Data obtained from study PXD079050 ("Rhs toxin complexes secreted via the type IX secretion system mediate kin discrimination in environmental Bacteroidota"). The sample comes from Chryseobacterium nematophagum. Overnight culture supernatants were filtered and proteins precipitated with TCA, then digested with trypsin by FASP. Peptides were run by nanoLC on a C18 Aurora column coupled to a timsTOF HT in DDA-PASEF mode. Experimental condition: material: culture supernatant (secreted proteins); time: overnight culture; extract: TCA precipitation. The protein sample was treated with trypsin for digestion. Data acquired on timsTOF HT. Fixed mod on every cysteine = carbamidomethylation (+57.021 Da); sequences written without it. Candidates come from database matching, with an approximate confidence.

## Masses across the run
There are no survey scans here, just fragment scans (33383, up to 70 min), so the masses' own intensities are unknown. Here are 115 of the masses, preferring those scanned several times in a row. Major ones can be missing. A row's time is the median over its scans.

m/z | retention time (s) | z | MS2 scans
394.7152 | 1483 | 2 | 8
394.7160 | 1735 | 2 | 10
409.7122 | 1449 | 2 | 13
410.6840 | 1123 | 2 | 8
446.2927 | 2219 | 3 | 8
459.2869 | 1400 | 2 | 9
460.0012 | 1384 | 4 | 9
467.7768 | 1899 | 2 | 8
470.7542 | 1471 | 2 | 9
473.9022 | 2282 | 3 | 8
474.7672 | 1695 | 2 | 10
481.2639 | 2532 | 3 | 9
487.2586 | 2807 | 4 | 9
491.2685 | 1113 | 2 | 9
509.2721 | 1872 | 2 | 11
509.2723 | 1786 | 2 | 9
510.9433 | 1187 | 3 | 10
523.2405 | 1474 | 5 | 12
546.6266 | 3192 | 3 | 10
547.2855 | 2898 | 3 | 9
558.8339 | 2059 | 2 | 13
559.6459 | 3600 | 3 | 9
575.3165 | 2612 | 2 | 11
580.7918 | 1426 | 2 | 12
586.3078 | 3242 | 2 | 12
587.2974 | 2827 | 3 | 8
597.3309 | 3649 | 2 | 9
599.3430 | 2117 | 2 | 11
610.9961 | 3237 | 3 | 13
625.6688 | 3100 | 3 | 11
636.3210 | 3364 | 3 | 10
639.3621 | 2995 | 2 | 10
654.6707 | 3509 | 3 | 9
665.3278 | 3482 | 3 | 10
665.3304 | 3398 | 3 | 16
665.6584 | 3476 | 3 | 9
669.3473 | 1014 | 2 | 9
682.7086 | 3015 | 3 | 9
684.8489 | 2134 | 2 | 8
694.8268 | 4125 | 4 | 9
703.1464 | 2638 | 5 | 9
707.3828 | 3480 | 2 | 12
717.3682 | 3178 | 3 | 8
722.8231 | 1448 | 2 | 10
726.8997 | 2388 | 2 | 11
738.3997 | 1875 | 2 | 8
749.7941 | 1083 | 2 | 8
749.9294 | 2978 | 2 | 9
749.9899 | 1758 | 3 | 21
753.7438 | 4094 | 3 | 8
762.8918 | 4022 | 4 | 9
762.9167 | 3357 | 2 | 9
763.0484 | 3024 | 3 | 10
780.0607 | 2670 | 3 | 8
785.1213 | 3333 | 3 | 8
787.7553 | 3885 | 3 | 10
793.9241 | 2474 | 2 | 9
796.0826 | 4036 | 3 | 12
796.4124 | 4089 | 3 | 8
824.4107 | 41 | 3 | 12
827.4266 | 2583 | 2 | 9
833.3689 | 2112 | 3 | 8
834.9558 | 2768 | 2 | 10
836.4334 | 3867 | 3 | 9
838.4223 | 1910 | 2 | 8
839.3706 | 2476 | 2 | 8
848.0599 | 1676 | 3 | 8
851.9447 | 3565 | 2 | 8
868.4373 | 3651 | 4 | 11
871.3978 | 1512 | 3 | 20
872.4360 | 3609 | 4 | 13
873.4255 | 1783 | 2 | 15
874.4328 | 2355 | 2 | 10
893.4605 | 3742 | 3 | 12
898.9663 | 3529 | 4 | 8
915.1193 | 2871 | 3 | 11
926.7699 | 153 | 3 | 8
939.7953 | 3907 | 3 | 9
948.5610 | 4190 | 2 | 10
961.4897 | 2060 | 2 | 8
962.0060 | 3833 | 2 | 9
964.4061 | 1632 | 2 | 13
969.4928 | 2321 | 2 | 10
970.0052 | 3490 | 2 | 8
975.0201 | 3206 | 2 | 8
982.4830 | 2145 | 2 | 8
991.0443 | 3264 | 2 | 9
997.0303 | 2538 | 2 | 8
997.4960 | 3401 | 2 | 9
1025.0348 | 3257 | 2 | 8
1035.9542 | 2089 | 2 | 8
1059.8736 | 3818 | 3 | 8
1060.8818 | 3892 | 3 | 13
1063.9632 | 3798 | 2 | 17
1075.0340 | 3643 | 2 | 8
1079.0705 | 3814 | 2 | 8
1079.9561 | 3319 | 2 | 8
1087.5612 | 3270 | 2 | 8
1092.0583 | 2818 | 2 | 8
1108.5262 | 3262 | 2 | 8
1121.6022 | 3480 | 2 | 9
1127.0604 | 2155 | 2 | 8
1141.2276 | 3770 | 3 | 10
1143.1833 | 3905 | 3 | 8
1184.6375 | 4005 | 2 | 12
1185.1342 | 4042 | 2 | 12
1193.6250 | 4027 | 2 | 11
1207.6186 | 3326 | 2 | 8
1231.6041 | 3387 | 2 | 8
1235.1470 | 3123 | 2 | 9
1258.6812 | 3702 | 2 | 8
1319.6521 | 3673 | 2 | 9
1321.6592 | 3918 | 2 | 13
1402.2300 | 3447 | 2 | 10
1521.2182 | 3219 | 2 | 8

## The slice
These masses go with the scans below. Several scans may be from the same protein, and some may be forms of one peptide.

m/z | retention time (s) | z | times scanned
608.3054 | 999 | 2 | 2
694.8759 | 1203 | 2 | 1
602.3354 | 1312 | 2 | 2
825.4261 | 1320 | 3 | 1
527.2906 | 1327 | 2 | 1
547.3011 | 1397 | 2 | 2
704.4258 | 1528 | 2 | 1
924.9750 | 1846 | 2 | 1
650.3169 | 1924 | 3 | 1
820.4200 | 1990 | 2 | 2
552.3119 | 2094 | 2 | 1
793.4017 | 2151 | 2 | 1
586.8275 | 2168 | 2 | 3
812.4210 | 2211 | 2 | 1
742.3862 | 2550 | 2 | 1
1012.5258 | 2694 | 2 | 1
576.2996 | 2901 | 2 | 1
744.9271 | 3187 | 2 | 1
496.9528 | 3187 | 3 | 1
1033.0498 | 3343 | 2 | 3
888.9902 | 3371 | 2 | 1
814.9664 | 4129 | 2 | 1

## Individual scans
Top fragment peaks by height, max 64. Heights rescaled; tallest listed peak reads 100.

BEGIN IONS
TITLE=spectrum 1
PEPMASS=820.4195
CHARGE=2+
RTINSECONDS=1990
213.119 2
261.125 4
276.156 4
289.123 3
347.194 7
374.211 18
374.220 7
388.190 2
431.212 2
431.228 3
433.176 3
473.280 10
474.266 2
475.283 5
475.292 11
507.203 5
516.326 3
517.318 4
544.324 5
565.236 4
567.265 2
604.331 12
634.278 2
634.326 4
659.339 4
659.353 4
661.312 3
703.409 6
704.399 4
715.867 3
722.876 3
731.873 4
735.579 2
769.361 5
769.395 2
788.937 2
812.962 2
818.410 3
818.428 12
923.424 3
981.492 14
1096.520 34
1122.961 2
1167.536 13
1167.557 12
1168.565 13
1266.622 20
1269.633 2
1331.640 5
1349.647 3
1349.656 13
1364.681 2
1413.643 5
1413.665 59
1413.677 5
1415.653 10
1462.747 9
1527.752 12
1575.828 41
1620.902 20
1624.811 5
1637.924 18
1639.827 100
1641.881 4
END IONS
Peak identities:
* 276.156 = y2 +EK
* 347.194 = y3 +A
* 475.292 = y4 +K
* 604.331 = y5 +E
* 818.428 = y7 +DV
* 981.492 = y8 +Y
* 1096.520 = y9 +D
* 1167.557 = y10 +A
* 1266.622 = y11 +V
* 1413.665 = y12 +M(ox)
* 374.211 = b3 +LLM(ox)
* 473.280 = b4 +V
* 544.324 = b5 +A
* 659.339 = b6 +D
* 1364.681 = b12
* 1349.656 = y12-CH4SO
* 1462.747 = y13-CH4SO
* 516.326 = a5
* 1639.827 = precursor
* 433.176 = int M(ox)VAD
* 1168.565 = y10 isotope
Best candidate: LLM(ox)VADYDVEKAEK (0.99)

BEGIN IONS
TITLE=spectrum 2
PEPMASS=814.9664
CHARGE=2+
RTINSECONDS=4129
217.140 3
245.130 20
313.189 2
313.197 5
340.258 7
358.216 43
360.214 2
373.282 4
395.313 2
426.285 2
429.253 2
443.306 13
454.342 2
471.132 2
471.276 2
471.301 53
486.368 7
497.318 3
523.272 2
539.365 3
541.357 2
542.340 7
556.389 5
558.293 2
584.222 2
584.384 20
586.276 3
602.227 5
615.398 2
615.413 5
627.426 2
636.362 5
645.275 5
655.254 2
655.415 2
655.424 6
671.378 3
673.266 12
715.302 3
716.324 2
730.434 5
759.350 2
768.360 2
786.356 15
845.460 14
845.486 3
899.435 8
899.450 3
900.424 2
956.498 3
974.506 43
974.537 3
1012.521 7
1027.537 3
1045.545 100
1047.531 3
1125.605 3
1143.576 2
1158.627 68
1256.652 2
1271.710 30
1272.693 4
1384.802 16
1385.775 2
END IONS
Peak identities:
* 373.282 = y3 +ILK
* 486.368 = y4 +L
* 615.413 = y5 +E
* 730.434 = y6 +D
* 845.460 = y7 +D
* 974.506 = y8 +E
* 1045.545 = y9 +A
* 523.272 = y9++
* 1158.627 = y10 +I
* 1271.710 = y11 +L
* 636.362 = y11++
* 1384.802 = y12 +I
* 245.130 = b2 +ML
* 358.216 = b3 +I
* 471.301 = b4 +L
* 584.384 = b5 +I
* 655.424 = b6 +A
* 1143.576 = b10
* 1256.652 = b11 +L
* 956.498 = y8-H2O
* 1027.537 = y9-H2O
* 217.140 = a2
* 443.306 = a4
* 556.389 = a5
* 627.426 = a6
* 340.258 = int LIL
Best candidate: MLILIAEDDELILK (0.99)

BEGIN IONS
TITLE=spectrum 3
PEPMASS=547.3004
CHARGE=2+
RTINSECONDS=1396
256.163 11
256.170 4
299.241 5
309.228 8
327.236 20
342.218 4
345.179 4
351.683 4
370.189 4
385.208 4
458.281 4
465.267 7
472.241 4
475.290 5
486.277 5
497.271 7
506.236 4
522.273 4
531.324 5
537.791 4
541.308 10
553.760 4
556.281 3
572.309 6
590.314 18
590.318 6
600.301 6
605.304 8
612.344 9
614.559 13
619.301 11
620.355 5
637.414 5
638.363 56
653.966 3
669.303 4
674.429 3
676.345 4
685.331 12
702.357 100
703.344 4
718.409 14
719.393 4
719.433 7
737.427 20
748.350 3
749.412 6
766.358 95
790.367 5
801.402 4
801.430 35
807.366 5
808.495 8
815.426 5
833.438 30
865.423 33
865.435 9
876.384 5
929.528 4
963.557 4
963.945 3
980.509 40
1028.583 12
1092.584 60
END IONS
Peak identities:
* 475.290 = y4
* 590.314 = y5 +D
* 718.409 = y6 +K
* 833.438 = y7 +D
* 980.509 = y8 +F
* 619.301 = b5
* 345.179 = y3-NH3
* 572.309 = y5-H2O
* 815.426 = y7-H2O
* 486.277 = b4-H2O
Best candidate: IFDKDLQSK (0.99)

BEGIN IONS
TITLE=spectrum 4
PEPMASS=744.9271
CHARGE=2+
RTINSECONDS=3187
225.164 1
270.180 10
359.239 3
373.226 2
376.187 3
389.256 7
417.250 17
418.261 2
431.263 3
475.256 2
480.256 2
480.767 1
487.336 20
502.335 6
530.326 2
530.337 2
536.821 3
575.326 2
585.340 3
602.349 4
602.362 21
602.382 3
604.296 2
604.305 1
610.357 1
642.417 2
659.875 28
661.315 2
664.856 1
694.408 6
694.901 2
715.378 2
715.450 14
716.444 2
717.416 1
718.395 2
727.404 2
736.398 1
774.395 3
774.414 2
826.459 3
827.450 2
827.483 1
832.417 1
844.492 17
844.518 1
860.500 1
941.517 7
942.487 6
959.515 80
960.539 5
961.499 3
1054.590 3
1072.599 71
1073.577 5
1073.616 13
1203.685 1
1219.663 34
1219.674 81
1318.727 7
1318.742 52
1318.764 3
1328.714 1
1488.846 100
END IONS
Peak identities:
* 359.239 = y3 +IAR
* 487.336 = y4 +K
* 602.362 = y5 +D
* 715.450 = y6 +I
* 844.492 = y7 +E
* 959.515 = y8 +D
* 480.256 = y8++
* 1072.599 = y9 +I
* 1219.663 = y10 +F
* 1318.742 = y11 +V
* 659.875 = y11++
* 270.180 = b3 +GIV
* 417.250 = b4 +F
* 530.337 = b5 +I
* 774.395 = b7 +DE
* 585.340 = y5-NH3
* 827.450 = y7-NH3
* 941.517 = y8-H2O
* 942.487 = y8-NH3
* 1054.590 = y9-H2O
* 389.256 = a4
* 736.398 = precursor-NH3++
* 1488.846 = precursor
* 376.187 = int FID
* 475.256 = int VFID
Best candidate: GIVFIDEIDKIAR (0.99)

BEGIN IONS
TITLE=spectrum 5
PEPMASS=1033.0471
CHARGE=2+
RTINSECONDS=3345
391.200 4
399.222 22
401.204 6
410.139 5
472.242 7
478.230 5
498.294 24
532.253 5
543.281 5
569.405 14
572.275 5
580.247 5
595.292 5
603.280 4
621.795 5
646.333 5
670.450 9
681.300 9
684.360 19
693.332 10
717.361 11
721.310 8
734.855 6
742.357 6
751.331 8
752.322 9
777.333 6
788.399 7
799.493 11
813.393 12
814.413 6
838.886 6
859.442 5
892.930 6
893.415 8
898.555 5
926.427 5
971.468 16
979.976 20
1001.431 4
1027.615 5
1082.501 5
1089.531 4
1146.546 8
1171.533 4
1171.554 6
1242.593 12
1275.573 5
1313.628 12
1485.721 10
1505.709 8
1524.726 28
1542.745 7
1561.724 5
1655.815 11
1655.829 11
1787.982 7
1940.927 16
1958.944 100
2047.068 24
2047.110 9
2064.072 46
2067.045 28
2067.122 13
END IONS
Peak identities:
* 569.405 = y5
* 670.450 = y6 +T
* 799.493 = y7 +E
* 898.555 = y8 +V
* 1027.615 = y9 +E
* 1787.982 = y16
* 391.200 = b3 +NYL
* 478.230 = b4 +S
* 721.310 = b6 +NE
Best candidate: NYLSNEGFIEVETPVLIK (0.90)

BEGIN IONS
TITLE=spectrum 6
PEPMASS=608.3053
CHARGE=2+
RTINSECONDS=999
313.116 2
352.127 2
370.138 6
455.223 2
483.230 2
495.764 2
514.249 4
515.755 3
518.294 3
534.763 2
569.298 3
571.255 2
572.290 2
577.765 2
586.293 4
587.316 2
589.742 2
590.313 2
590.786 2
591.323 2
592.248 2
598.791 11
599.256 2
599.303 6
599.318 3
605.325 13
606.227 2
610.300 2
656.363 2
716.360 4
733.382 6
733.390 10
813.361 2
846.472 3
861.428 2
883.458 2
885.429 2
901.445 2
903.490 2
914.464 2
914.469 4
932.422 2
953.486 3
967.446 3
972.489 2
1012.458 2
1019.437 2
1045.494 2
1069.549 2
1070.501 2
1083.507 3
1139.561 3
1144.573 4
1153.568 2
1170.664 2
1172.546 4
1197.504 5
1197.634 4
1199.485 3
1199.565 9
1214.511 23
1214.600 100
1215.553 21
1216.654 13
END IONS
Peak identities:
* 518.294 = y4
* 605.325 = y5 +S
* 733.382 = y6 +Q
* 846.472 = y7 +L
* 903.490 = y8 +G
* 495.764 = y9++ +S
* 313.116 = b3 +(pyro)-QNS
* 370.138 = b4 +G
* 587.316 = y5-H2O
* 716.360 = y6-NH3
* 352.127 = b4-H2O
* 599.303 = precursor-H2O++
Best candidate: (pyro)-QNSGLQSENKK (0.90)

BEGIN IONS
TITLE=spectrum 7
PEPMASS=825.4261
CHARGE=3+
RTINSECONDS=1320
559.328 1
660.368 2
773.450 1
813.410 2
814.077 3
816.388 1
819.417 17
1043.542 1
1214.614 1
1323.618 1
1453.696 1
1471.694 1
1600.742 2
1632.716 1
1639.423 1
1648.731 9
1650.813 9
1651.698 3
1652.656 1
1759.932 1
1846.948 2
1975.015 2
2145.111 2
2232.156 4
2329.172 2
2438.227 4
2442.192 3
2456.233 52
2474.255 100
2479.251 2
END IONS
Peak identities:
* 559.328 = y5
* 660.368 = y6 +T
* 773.450 = y7 +I
* 1759.932 = y15
* 1846.948 = y16 +S
* 1975.015 = y17 +Q
* 2145.111 = y19 +GL
* 2232.156 = y20 +S
* 1214.614 = b11
* 1471.694 = b13 +QE
* 1600.742 = b14 +E
* 2329.172 = y21-NH3
* 1453.696 = b13-H2O
* 819.417 = precursor-H2O+++
* 2474.255 = precursor
Best candidate: QNSGLQSENKKQEETITGQNIK (0.99)

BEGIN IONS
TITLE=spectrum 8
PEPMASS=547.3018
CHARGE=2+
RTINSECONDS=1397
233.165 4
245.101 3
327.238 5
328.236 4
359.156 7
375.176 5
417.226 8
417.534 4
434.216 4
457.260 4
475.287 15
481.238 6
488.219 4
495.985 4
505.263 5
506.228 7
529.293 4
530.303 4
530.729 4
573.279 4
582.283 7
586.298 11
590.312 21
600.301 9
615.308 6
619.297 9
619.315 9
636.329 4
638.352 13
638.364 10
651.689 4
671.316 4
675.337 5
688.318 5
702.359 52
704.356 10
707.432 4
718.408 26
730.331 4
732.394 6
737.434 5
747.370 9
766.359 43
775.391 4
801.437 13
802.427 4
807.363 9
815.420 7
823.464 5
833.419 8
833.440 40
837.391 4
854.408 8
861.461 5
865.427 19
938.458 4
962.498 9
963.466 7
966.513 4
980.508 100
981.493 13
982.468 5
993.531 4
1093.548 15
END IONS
Same precursor as scan 3 and at about the same time. The peaks in common include that scan's b5, y4, y5, y6, y7 and y8.
Peak identities:
* 475.287 = y4
* 590.312 = y5 +D
* 718.408 = y6 +K
* 833.440 = y7 +D
* 417.226 = y7++
* 980.508 = y8 +F
* 619.315 = b5
* 732.394 = b6 +L
* 573.279 = y5-NH3
* 815.420 = y7-H2O
* 962.498 = y8-H2O
* 963.466 = y8-NH3
* 233.165 = a2
* 359.156 = int DKD
* 506.228 = int FDKD
Best candidate: IFDKDLQSK (0.99)

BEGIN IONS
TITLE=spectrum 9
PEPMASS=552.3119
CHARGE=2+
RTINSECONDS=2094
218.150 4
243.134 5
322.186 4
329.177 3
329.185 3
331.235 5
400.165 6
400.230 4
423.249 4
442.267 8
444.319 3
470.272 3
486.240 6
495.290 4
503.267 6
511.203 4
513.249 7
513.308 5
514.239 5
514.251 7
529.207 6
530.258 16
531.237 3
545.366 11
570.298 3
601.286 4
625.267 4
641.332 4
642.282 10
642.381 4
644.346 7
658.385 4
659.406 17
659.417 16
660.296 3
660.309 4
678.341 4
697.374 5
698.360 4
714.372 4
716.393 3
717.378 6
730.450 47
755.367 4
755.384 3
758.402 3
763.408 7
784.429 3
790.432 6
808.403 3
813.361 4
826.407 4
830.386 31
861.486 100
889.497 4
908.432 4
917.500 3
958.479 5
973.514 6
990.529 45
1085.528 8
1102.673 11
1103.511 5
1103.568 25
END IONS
Peak identities:
* 218.150 = y2 +AK
* 331.235 = y3 +I
* 444.319 = y4 +L
* 545.366 = y5 +T
* 659.406 = y6 +N
* 730.450 = y7 +A
* 861.486 = y8 +M
* 990.529 = y9 +E
* 243.134 = b2 +IE
* 642.381 = y6-NH3
* 755.384 = b7-H2O
* 329.185 = int NTL
* 442.267 = int NTLI
Best candidate: IEMANTLIAK (0.99)

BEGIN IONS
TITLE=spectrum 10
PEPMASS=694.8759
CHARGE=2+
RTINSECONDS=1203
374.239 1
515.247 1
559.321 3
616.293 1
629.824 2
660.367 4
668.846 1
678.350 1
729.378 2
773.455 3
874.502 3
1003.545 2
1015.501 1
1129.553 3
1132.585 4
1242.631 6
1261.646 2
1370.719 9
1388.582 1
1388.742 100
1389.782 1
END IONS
Relative to scan 7, the neutral mass is about 1085.52 Da lighter. Shared peaks include that scan's y5, y6 and y7.
Peak identities:
* 374.239 = y3 +NIK
* 559.321 = y5 +GQ
* 660.367 = y6 +T
* 773.455 = y7 +I
* 874.502 = y8 +T
* 1003.545 = y9 +E
* 1132.585 = y10 +E
* 515.247 = b4
* 616.293 = b5 +T
* 729.378 = b6 +I
* 1015.501 = b9 +TGQ
* 1129.553 = b10 +N
* 1242.631 = b11 +I
* 1388.742 = precursor
Best candidate: KQEETITGQNIK (0.99)

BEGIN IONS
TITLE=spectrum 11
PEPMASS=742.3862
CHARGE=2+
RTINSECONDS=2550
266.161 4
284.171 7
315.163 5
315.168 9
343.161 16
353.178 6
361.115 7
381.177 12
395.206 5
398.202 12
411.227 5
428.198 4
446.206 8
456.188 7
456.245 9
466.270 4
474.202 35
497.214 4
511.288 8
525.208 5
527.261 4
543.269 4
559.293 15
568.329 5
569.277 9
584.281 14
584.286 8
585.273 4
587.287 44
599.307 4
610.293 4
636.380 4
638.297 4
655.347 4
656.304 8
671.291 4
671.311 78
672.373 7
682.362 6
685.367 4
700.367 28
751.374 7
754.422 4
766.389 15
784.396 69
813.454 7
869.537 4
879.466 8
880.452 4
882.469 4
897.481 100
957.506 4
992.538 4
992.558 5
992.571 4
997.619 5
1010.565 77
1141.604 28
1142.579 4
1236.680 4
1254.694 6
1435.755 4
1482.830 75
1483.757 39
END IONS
Peak identities:
* 284.171 = y2 +HK
* 527.261 = y4 +NE
* 584.281 = y5 +G
* 671.311 = y6 +S
* 784.396 = y7 +L
* 897.481 = y8 +I
* 1010.565 = y9 +L
* 1141.604 = y10 +M
* 1254.694 = y11 +L
* 685.367 = y12++ +D
* 343.161 = b4
* 474.202 = b5 +M
* 587.287 = b6 +L
* 700.367 = b7 +I
* 813.454 = b8 +L
* 957.506 = b10 +SG
* 266.161 = y2-H2O
* 395.206 = y3-H2O
* 766.389 = y7-H2O
* 879.466 = y8-H2O
* 880.452 = y8-NH3
* 992.558 = y9-H2O
* 1236.680 = y11-H2O
* 456.188 = b5-H2O
* 569.277 = b6-H2O
* 682.362 = b7-H2O
* 882.469 = b9-H2O
* 315.168 = a4
* 446.206 = a5
* 559.293 = a6
* 672.373 = a7
* 1483.757 = precursor
Best candidate: GGDLMLILSGNEHK (0.99)

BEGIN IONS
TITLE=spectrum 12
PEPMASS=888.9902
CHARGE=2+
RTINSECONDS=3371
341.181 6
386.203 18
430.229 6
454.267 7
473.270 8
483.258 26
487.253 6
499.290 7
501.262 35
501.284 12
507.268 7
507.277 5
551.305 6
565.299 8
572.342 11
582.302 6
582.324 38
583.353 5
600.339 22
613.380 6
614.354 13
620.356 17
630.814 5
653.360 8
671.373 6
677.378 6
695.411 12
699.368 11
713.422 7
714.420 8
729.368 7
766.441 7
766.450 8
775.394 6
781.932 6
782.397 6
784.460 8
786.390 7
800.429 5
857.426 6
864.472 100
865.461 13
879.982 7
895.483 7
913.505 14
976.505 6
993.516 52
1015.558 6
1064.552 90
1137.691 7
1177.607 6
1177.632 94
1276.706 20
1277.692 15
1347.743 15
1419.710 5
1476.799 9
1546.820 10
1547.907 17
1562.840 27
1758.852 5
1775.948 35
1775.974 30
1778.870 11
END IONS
Peak identities:
* 507.268 = y4
* 620.356 = y5 +L
* 864.472 = y7 +PF
* 993.516 = y8 +E
* 1064.552 = y9 +A
* 1177.632 = y10 +I
* 1276.706 = y11 +V
* 1347.743 = y12 +A
* 1562.840 = y14 +SQ
* 781.932 = y14++
* 430.229 = b4
* 501.262 = b5 +A
* 600.339 = b6 +V
* 713.422 = b7 +I
* 784.460 = b8 +A
* 913.505 = b9 +E
* 976.505 = y8-NH3
* 483.258 = b5-H2O
* 582.324 = b6-H2O
* 695.411 = b7-H2O
* 766.450 = b8-H2O
* 895.483 = b9-H2O
* 473.270 = a5
* 572.342 = a6
* 879.982 = precursor-H2O++
* 386.203 = int SQAV
* 487.253 = int EPFL
Best candidate: TISQAVIAEPFLQGFR (0.99)

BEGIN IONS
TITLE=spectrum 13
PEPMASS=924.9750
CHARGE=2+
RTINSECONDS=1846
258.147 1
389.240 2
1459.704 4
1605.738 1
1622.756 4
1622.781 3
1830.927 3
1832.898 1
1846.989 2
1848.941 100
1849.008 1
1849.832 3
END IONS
Peak identities:
* 389.240 = y3 +LEK
* 1459.704 = y12
* 1622.756 = y13 +Y
* 258.147 = y2-H2O
* 1605.738 = y13-NH3
* 1848.941 = precursor
Best candidate: LLYAQDENREVELEK (0.60) or something unlisted (0.40)

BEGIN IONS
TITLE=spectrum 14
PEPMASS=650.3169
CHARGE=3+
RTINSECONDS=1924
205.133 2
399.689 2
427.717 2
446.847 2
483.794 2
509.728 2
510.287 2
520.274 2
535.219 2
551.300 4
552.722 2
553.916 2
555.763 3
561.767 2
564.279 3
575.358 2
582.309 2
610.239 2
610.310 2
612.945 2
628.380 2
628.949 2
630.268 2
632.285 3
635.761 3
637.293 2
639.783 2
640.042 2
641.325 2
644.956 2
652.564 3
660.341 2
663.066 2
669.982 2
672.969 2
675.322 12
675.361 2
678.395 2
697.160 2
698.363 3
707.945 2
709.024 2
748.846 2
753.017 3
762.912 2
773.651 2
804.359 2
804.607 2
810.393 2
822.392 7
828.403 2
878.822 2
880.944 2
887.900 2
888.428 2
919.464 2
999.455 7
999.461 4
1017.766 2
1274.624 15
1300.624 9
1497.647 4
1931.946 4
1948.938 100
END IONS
Peak identities:
* 551.300 = y4
* 698.363 = y5 +F
* 999.455 = y8 +GDE
* 564.279 = y9++ +K
* 1274.624 = y10 +F
* 675.322 = b5
* 822.392 = b6 +F
* 561.767 = b9++ +KGD
* 555.763 = y9-NH3++
* 1948.938 = precursor
Best candidate: RFQQDFKGDEFNVYR (0.99)

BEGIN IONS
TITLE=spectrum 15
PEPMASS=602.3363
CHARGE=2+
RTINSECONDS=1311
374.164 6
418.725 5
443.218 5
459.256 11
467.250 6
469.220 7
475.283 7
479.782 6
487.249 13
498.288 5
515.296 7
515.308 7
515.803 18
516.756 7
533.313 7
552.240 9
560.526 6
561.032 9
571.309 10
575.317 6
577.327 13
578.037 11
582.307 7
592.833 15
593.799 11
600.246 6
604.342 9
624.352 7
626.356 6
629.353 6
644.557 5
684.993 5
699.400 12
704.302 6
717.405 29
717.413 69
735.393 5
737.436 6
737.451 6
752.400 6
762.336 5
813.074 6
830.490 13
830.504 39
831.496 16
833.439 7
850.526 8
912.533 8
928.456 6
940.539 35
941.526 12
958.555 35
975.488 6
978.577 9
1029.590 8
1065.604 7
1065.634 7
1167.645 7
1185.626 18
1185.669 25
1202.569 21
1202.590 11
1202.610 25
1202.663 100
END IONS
Peak identities:
* 475.283 = y4
* 604.342 = y5 +E
* 717.413 = y6 +I
* 830.504 = y7 +L
* 958.555 = y8 +Q
* 479.782 = y8++
* 1029.590 = y9 +A
* 515.296 = y9++
* 374.164 = b4
* 487.249 = b5 +L
* 699.400 = y6-H2O
* 940.539 = y8-H2O
* 941.526 = y8-NH3
* 459.256 = a5
Best candidate: SSAQLIEEAKK (0.99)
Further peaks fit a co-eluting peptide: HSQLLHAGAIR (2+), giving y6 624.352, y7 737.436, y8 850.526, y9 978.577

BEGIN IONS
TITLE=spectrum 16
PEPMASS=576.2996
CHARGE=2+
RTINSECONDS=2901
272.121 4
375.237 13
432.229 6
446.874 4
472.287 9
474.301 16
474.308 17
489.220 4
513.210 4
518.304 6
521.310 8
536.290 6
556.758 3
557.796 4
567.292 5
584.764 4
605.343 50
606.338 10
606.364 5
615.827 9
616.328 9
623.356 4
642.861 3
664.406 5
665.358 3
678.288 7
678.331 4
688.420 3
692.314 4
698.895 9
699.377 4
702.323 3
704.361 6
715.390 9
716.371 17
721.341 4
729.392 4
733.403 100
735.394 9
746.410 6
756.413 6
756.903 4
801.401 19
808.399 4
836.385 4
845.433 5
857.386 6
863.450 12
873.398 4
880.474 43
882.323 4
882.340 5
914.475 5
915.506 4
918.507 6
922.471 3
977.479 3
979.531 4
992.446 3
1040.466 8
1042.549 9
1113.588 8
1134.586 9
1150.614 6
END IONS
Peak identities:
* 375.237 = y3 +LSR
* 474.301 = y4 +V
* 605.343 = y5 +M
* 733.403 = y6 +Q
* 880.474 = y7 +F
* 979.531 = y8 +V
* 272.121 = b3 +GDV
* 678.288 = b6 +FQM
* 977.479 = b9 +VLS
* 715.390 = y6-H2O
* 716.371 = y6-NH3
* 863.450 = y7-NH3
* 432.229 = y7-NH3++
* 567.292 = precursor-H2O++
Best candidate: GDVFQMVLSR (0.99)

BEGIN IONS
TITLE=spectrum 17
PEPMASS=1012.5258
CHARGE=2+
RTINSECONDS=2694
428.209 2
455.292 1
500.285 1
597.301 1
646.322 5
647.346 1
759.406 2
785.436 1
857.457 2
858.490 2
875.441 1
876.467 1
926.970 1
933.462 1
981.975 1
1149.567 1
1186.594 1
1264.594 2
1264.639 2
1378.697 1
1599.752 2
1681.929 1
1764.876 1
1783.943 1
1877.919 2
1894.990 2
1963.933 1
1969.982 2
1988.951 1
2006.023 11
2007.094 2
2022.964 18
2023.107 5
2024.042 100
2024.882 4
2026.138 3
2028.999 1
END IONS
Peak identities:
* 646.322 = y6
* 759.406 = y7 +I
* 1149.567 = y10 +QYV
* 1264.639 = y11 +D
* 1894.990 = y16
* 647.346 = b5
* 875.441 = b7 +LD
* 1877.919 = b16
* 1764.876 = y15-NH3
* 857.457 = b7-H2O
* 2024.042 = precursor
Best candidate: EIKEFLDQYVIGQDQAK (0.90)

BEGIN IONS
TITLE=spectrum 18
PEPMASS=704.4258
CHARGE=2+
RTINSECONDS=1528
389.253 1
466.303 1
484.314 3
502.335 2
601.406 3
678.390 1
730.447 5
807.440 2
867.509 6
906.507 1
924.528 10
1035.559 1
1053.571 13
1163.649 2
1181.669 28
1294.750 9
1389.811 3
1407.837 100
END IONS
Peak identities:
* 389.253 = y3 +LTR
* 502.335 = y4 +I
* 601.406 = y5 +V
* 730.447 = y6 +E
* 867.509 = y7 +H
* 924.528 = y8 +G
* 1053.571 = y9 +E
* 1181.669 = y10 +K
* 1294.750 = y11 +L
* 484.314 = b4
* 678.390 = b6 +GH
* 807.440 = b7 +E
* 906.507 = b8 +V
* 1035.559 = y9-H2O
* 1163.649 = y10-H2O
* 466.303 = b4-H2O
* 1407.837 = precursor
Best candidate: LLKEGHEVILTR (0.99)

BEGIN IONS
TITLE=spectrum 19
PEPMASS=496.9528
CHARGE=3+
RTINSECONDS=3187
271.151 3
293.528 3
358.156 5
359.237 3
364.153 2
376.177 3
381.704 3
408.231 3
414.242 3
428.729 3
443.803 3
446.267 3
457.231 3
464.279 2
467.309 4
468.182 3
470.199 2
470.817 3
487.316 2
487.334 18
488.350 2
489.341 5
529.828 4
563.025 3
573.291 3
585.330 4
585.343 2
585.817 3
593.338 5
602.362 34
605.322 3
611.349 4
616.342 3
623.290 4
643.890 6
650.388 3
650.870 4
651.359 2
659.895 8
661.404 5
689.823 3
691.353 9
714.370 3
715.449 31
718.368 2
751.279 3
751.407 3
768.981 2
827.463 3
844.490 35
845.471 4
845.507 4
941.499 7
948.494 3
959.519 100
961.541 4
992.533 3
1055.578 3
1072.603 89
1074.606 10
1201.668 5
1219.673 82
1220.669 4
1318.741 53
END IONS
The same neutral mass as scan 4, at another charge and at about the same time. Recurring here: scan 4's y4, y5, y6, y7, y8, y9, y10 and y11.
Peak identities:
* 487.334 = y4
* 602.362 = y5 +D
* 715.449 = y6 +I
* 844.490 = y7 +E
* 959.519 = y8 +D
* 1072.603 = y9 +I
* 1219.673 = y10 +F
* 1318.741 = y11 +V
* 827.463 = y7-NH3
* 941.499 = y8-H2O
* 1055.578 = y9-NH3
* 1201.668 = y10-H2O
* 650.870 = y11-H2O++
* 651.359 = y11-NH3++
* 1220.669 = y10 isotope
Best candidate: GIVFIDEIDKIAR (0.99)

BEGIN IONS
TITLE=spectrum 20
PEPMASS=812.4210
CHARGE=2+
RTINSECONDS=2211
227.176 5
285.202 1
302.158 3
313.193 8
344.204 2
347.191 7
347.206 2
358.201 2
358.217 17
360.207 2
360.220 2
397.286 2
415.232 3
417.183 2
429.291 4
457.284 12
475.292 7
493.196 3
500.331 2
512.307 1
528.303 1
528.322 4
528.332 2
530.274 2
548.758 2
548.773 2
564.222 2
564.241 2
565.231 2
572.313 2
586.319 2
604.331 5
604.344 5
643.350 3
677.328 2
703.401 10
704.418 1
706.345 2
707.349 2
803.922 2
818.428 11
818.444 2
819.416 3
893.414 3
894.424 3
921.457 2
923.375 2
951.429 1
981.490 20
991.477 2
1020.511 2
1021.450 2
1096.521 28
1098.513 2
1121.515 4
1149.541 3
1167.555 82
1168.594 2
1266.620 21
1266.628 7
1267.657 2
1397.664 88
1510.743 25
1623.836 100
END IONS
Relative to scan 1, the neutral mass is about 16.00 Da lighter. The peaks in common include that scan's y3, y4, y5, y7, y8, y9, y10 and y11. Shifted by that mass: that scan's b3 to 358.217, b4 to 457.284, b5 to 528.322, b6 to 643.350, y12 to 1397.664.
Peak identities:
* 347.191 = y3 +AEK
* 475.292 = y4 +K
* 604.331 = y5 +E
* 703.401 = y6 +V
* 818.428 = y7 +D
* 981.490 = y8 +Y
* 1096.521 = y9 +D
* 548.758 = y9++
* 1167.555 = y10 +A
* 1266.620 = y11 +V
* 1397.664 = y12 +M
* 1510.743 = y13 +L
* 227.176 = b2 +LL
* 358.217 = b3 +M
* 457.284 = b4 +V
* 528.322 = b5 +A
* 643.350 = b6 +D
* 1020.511 = b9 +YDV
* 1149.541 = b10 +E
* 586.319 = y5-H2O
* 429.291 = a4
* 500.331 = a5
* 1623.836 = precursor
* 344.204 = int LMV
* 417.183 = int MVAD
* 493.196 = int DYDV
Best candidate: LLMVADYDVEKAEK (0.99)

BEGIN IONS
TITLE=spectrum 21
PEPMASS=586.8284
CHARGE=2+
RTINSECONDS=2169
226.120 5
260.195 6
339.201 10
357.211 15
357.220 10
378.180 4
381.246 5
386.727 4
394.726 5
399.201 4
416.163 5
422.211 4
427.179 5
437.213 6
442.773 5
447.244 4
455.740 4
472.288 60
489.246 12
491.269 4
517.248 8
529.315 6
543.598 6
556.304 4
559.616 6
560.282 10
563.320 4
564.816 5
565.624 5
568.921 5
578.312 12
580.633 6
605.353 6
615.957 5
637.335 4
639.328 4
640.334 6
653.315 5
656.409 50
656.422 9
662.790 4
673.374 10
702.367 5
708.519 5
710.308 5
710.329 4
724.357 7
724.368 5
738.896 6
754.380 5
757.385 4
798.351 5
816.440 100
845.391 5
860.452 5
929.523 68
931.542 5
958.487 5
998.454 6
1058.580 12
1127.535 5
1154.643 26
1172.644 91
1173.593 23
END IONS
Peak identities: none
Best candidate: unknown

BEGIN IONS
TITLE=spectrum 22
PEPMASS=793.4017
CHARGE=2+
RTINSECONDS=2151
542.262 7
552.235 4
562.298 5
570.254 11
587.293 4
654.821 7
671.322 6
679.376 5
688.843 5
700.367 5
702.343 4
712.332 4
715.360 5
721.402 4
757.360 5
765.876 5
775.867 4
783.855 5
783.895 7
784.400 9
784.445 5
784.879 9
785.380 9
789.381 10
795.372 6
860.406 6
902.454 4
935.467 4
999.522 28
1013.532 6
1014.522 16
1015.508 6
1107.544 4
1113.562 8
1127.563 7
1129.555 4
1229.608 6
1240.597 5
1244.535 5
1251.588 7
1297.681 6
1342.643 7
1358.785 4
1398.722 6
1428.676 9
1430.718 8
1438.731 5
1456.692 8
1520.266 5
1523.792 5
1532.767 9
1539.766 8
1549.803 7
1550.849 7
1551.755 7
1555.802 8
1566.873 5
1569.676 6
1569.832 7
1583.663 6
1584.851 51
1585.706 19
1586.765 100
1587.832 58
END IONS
Peak identities:
* 702.343 = y6
* 789.381 = y7 +S
* 902.454 = y8 +L
* 999.522 = y9 +P
* 1113.562 = y10 +N
* 715.360 = y13++ +TTN
* 1129.555 = b12
* 570.254 = b6-NH3
* 784.400 = precursor-H2O++
* 784.879 = precursor-NH3++
* 785.380 = precursor-NH3++ isotope
Best candidate: VGTTNNPLSSGTFYK (0.90)

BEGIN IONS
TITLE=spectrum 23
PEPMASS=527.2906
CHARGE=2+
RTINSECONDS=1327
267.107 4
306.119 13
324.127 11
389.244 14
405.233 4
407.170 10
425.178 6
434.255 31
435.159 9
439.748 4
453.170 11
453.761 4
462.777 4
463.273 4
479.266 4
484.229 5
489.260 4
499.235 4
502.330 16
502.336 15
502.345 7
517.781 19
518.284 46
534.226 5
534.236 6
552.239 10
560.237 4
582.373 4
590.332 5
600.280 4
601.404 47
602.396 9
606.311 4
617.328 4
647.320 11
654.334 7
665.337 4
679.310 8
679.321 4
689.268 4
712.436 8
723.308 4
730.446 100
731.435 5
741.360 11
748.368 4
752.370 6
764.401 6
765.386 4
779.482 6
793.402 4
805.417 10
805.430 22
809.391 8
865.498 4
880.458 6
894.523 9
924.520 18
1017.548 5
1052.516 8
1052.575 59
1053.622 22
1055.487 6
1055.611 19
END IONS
Against scan 18, this peptide measures about 354.27 Da lighter. Shared peaks include that scan's y3, y4, y5, y6 and y8. Moved by the same mass: scan 18's b6 to 324.127 (b3 here), b7 to 453.170 (b4 here), b8 to 552.239 (b5 here).
Peak identities:
* 389.244 = y3 +LTR
* 502.336 = y4 +I
* 601.404 = y5 +V
* 730.446 = y6 +E
* 434.255 = y7++ +H
* 924.520 = y8 +G
* 324.127 = b3 +EGH
* 453.170 = b4 +E
* 552.239 = b5 +V
* 665.337 = b6 +I
* 712.436 = y6-H2O
* 453.761 = y8-H2O++
* 306.119 = b3-H2O
* 435.159 = b4-H2O
* 534.226 = b5-H2O
* 647.320 = b6-H2O
* 425.178 = a4
* 518.284 = precursor-H2O++
* 267.107 = int HE
Best candidate: EGHEVILTR (0.99)

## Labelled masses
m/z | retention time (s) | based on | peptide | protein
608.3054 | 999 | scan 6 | (pyro)-QNSGLQSENKK | Clp protease ClpP (A0A3M7LBQ8)
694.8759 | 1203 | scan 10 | KQEETITGQNIK | Clp protease ClpP (A0A3M7LBQ8)
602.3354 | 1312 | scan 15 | SSAQLIEEAKK | aspS
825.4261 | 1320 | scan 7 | QNSGLQSENKKQEETITGQNIK | Clp protease ClpP (A0A3M7LBQ8)
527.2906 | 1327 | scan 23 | EGHEVILTR | Response regulator (A0A3M7LB39)
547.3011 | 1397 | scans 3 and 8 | IFDKDLQSK | aspS
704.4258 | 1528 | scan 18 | LLKEGHEVILTR | Response regulator (A0A3M7LB39)
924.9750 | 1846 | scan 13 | LLYAQDENREVELEK (uncertain) | clpX, if the peptide is right
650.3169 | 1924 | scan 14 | RFQQDFKGDEFNVYR | Anthranilate synthase component 1 (A0A3M7TGU4)
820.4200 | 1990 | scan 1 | LLM(ox)VADYDVEKAEK | clpX
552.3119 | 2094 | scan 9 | IEMANTLIAK | Clp protease ClpP (A0A3M7LBQ8)
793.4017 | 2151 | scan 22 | VGTTNNPLSSGTFYK | Gingipain domain-containing protein (A0A3M7L9W7)
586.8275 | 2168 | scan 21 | unassigned | -
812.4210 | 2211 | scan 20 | LLMVADYDVEKAEK | clpX
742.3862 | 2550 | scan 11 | GGDLMLILSGNEHK | aspS
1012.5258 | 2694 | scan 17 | EIKEFLDQYVIGQDQAK | clpX
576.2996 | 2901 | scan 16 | GDVFQMVLSR | Anthranilate synthase component 1 (A0A3M7TGU4)
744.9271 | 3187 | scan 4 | GIVFIDEIDKIAR | clpX
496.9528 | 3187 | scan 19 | GIVFIDEIDKIAR | clpX
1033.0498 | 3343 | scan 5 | NYLSNEGFIEVETPVLIK | aspS
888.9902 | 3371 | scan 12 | TISQAVIAEPFLQGFR | Gingipain domain-containing protein (A0A3M7L9W7)
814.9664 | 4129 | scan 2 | MLILIAEDDELILK | Response regulator (A0A3M7LB39)

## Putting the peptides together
- Scans 1, 4, 17, 19 and 20: 3 peptides of ATP-dependent Clp protease ATP-binding subunit ClpX (clpX, A0A3M7TB97). These scans cover residues 62-78 and 159-185 of its 395 residues. Scan 13 may belong here too.
- Scans 2, 18 and 23: 3 peptides of Response regulator (D1632_14230, A0A3M7LB39). These scans cover residues 1-14 and 20-31 of its 118 residues.
- Scans 3, 5, 8, 11 and 15: 4 peptides of Aspartate--tRNA ligase (aspS, A0A3M7L5V3). These scans cover residues 55-65, 153-170, 384-397 and 487-495 of its 584 residues.
- Scans 6, 7, 9 and 10: 4 peptides of Clp protease ClpP (D1632_15465, A0A3M7LBQ8). These scans cover residues 308-339 of its 377 residues.
- Scans 12 and 22: 2 peptides of Gingipain domain-containing protein (D1632_07895, A0A3M7L9W7). These scans cover residues 154-168 and 1241-1256 of its 1307 residues.
- Scans 14 and 16: 2 peptides of Anthranilate synthase component 1 (D1631_12710, A0A3M7TGU4). These scans cover residues 223-247 of its 474 residues.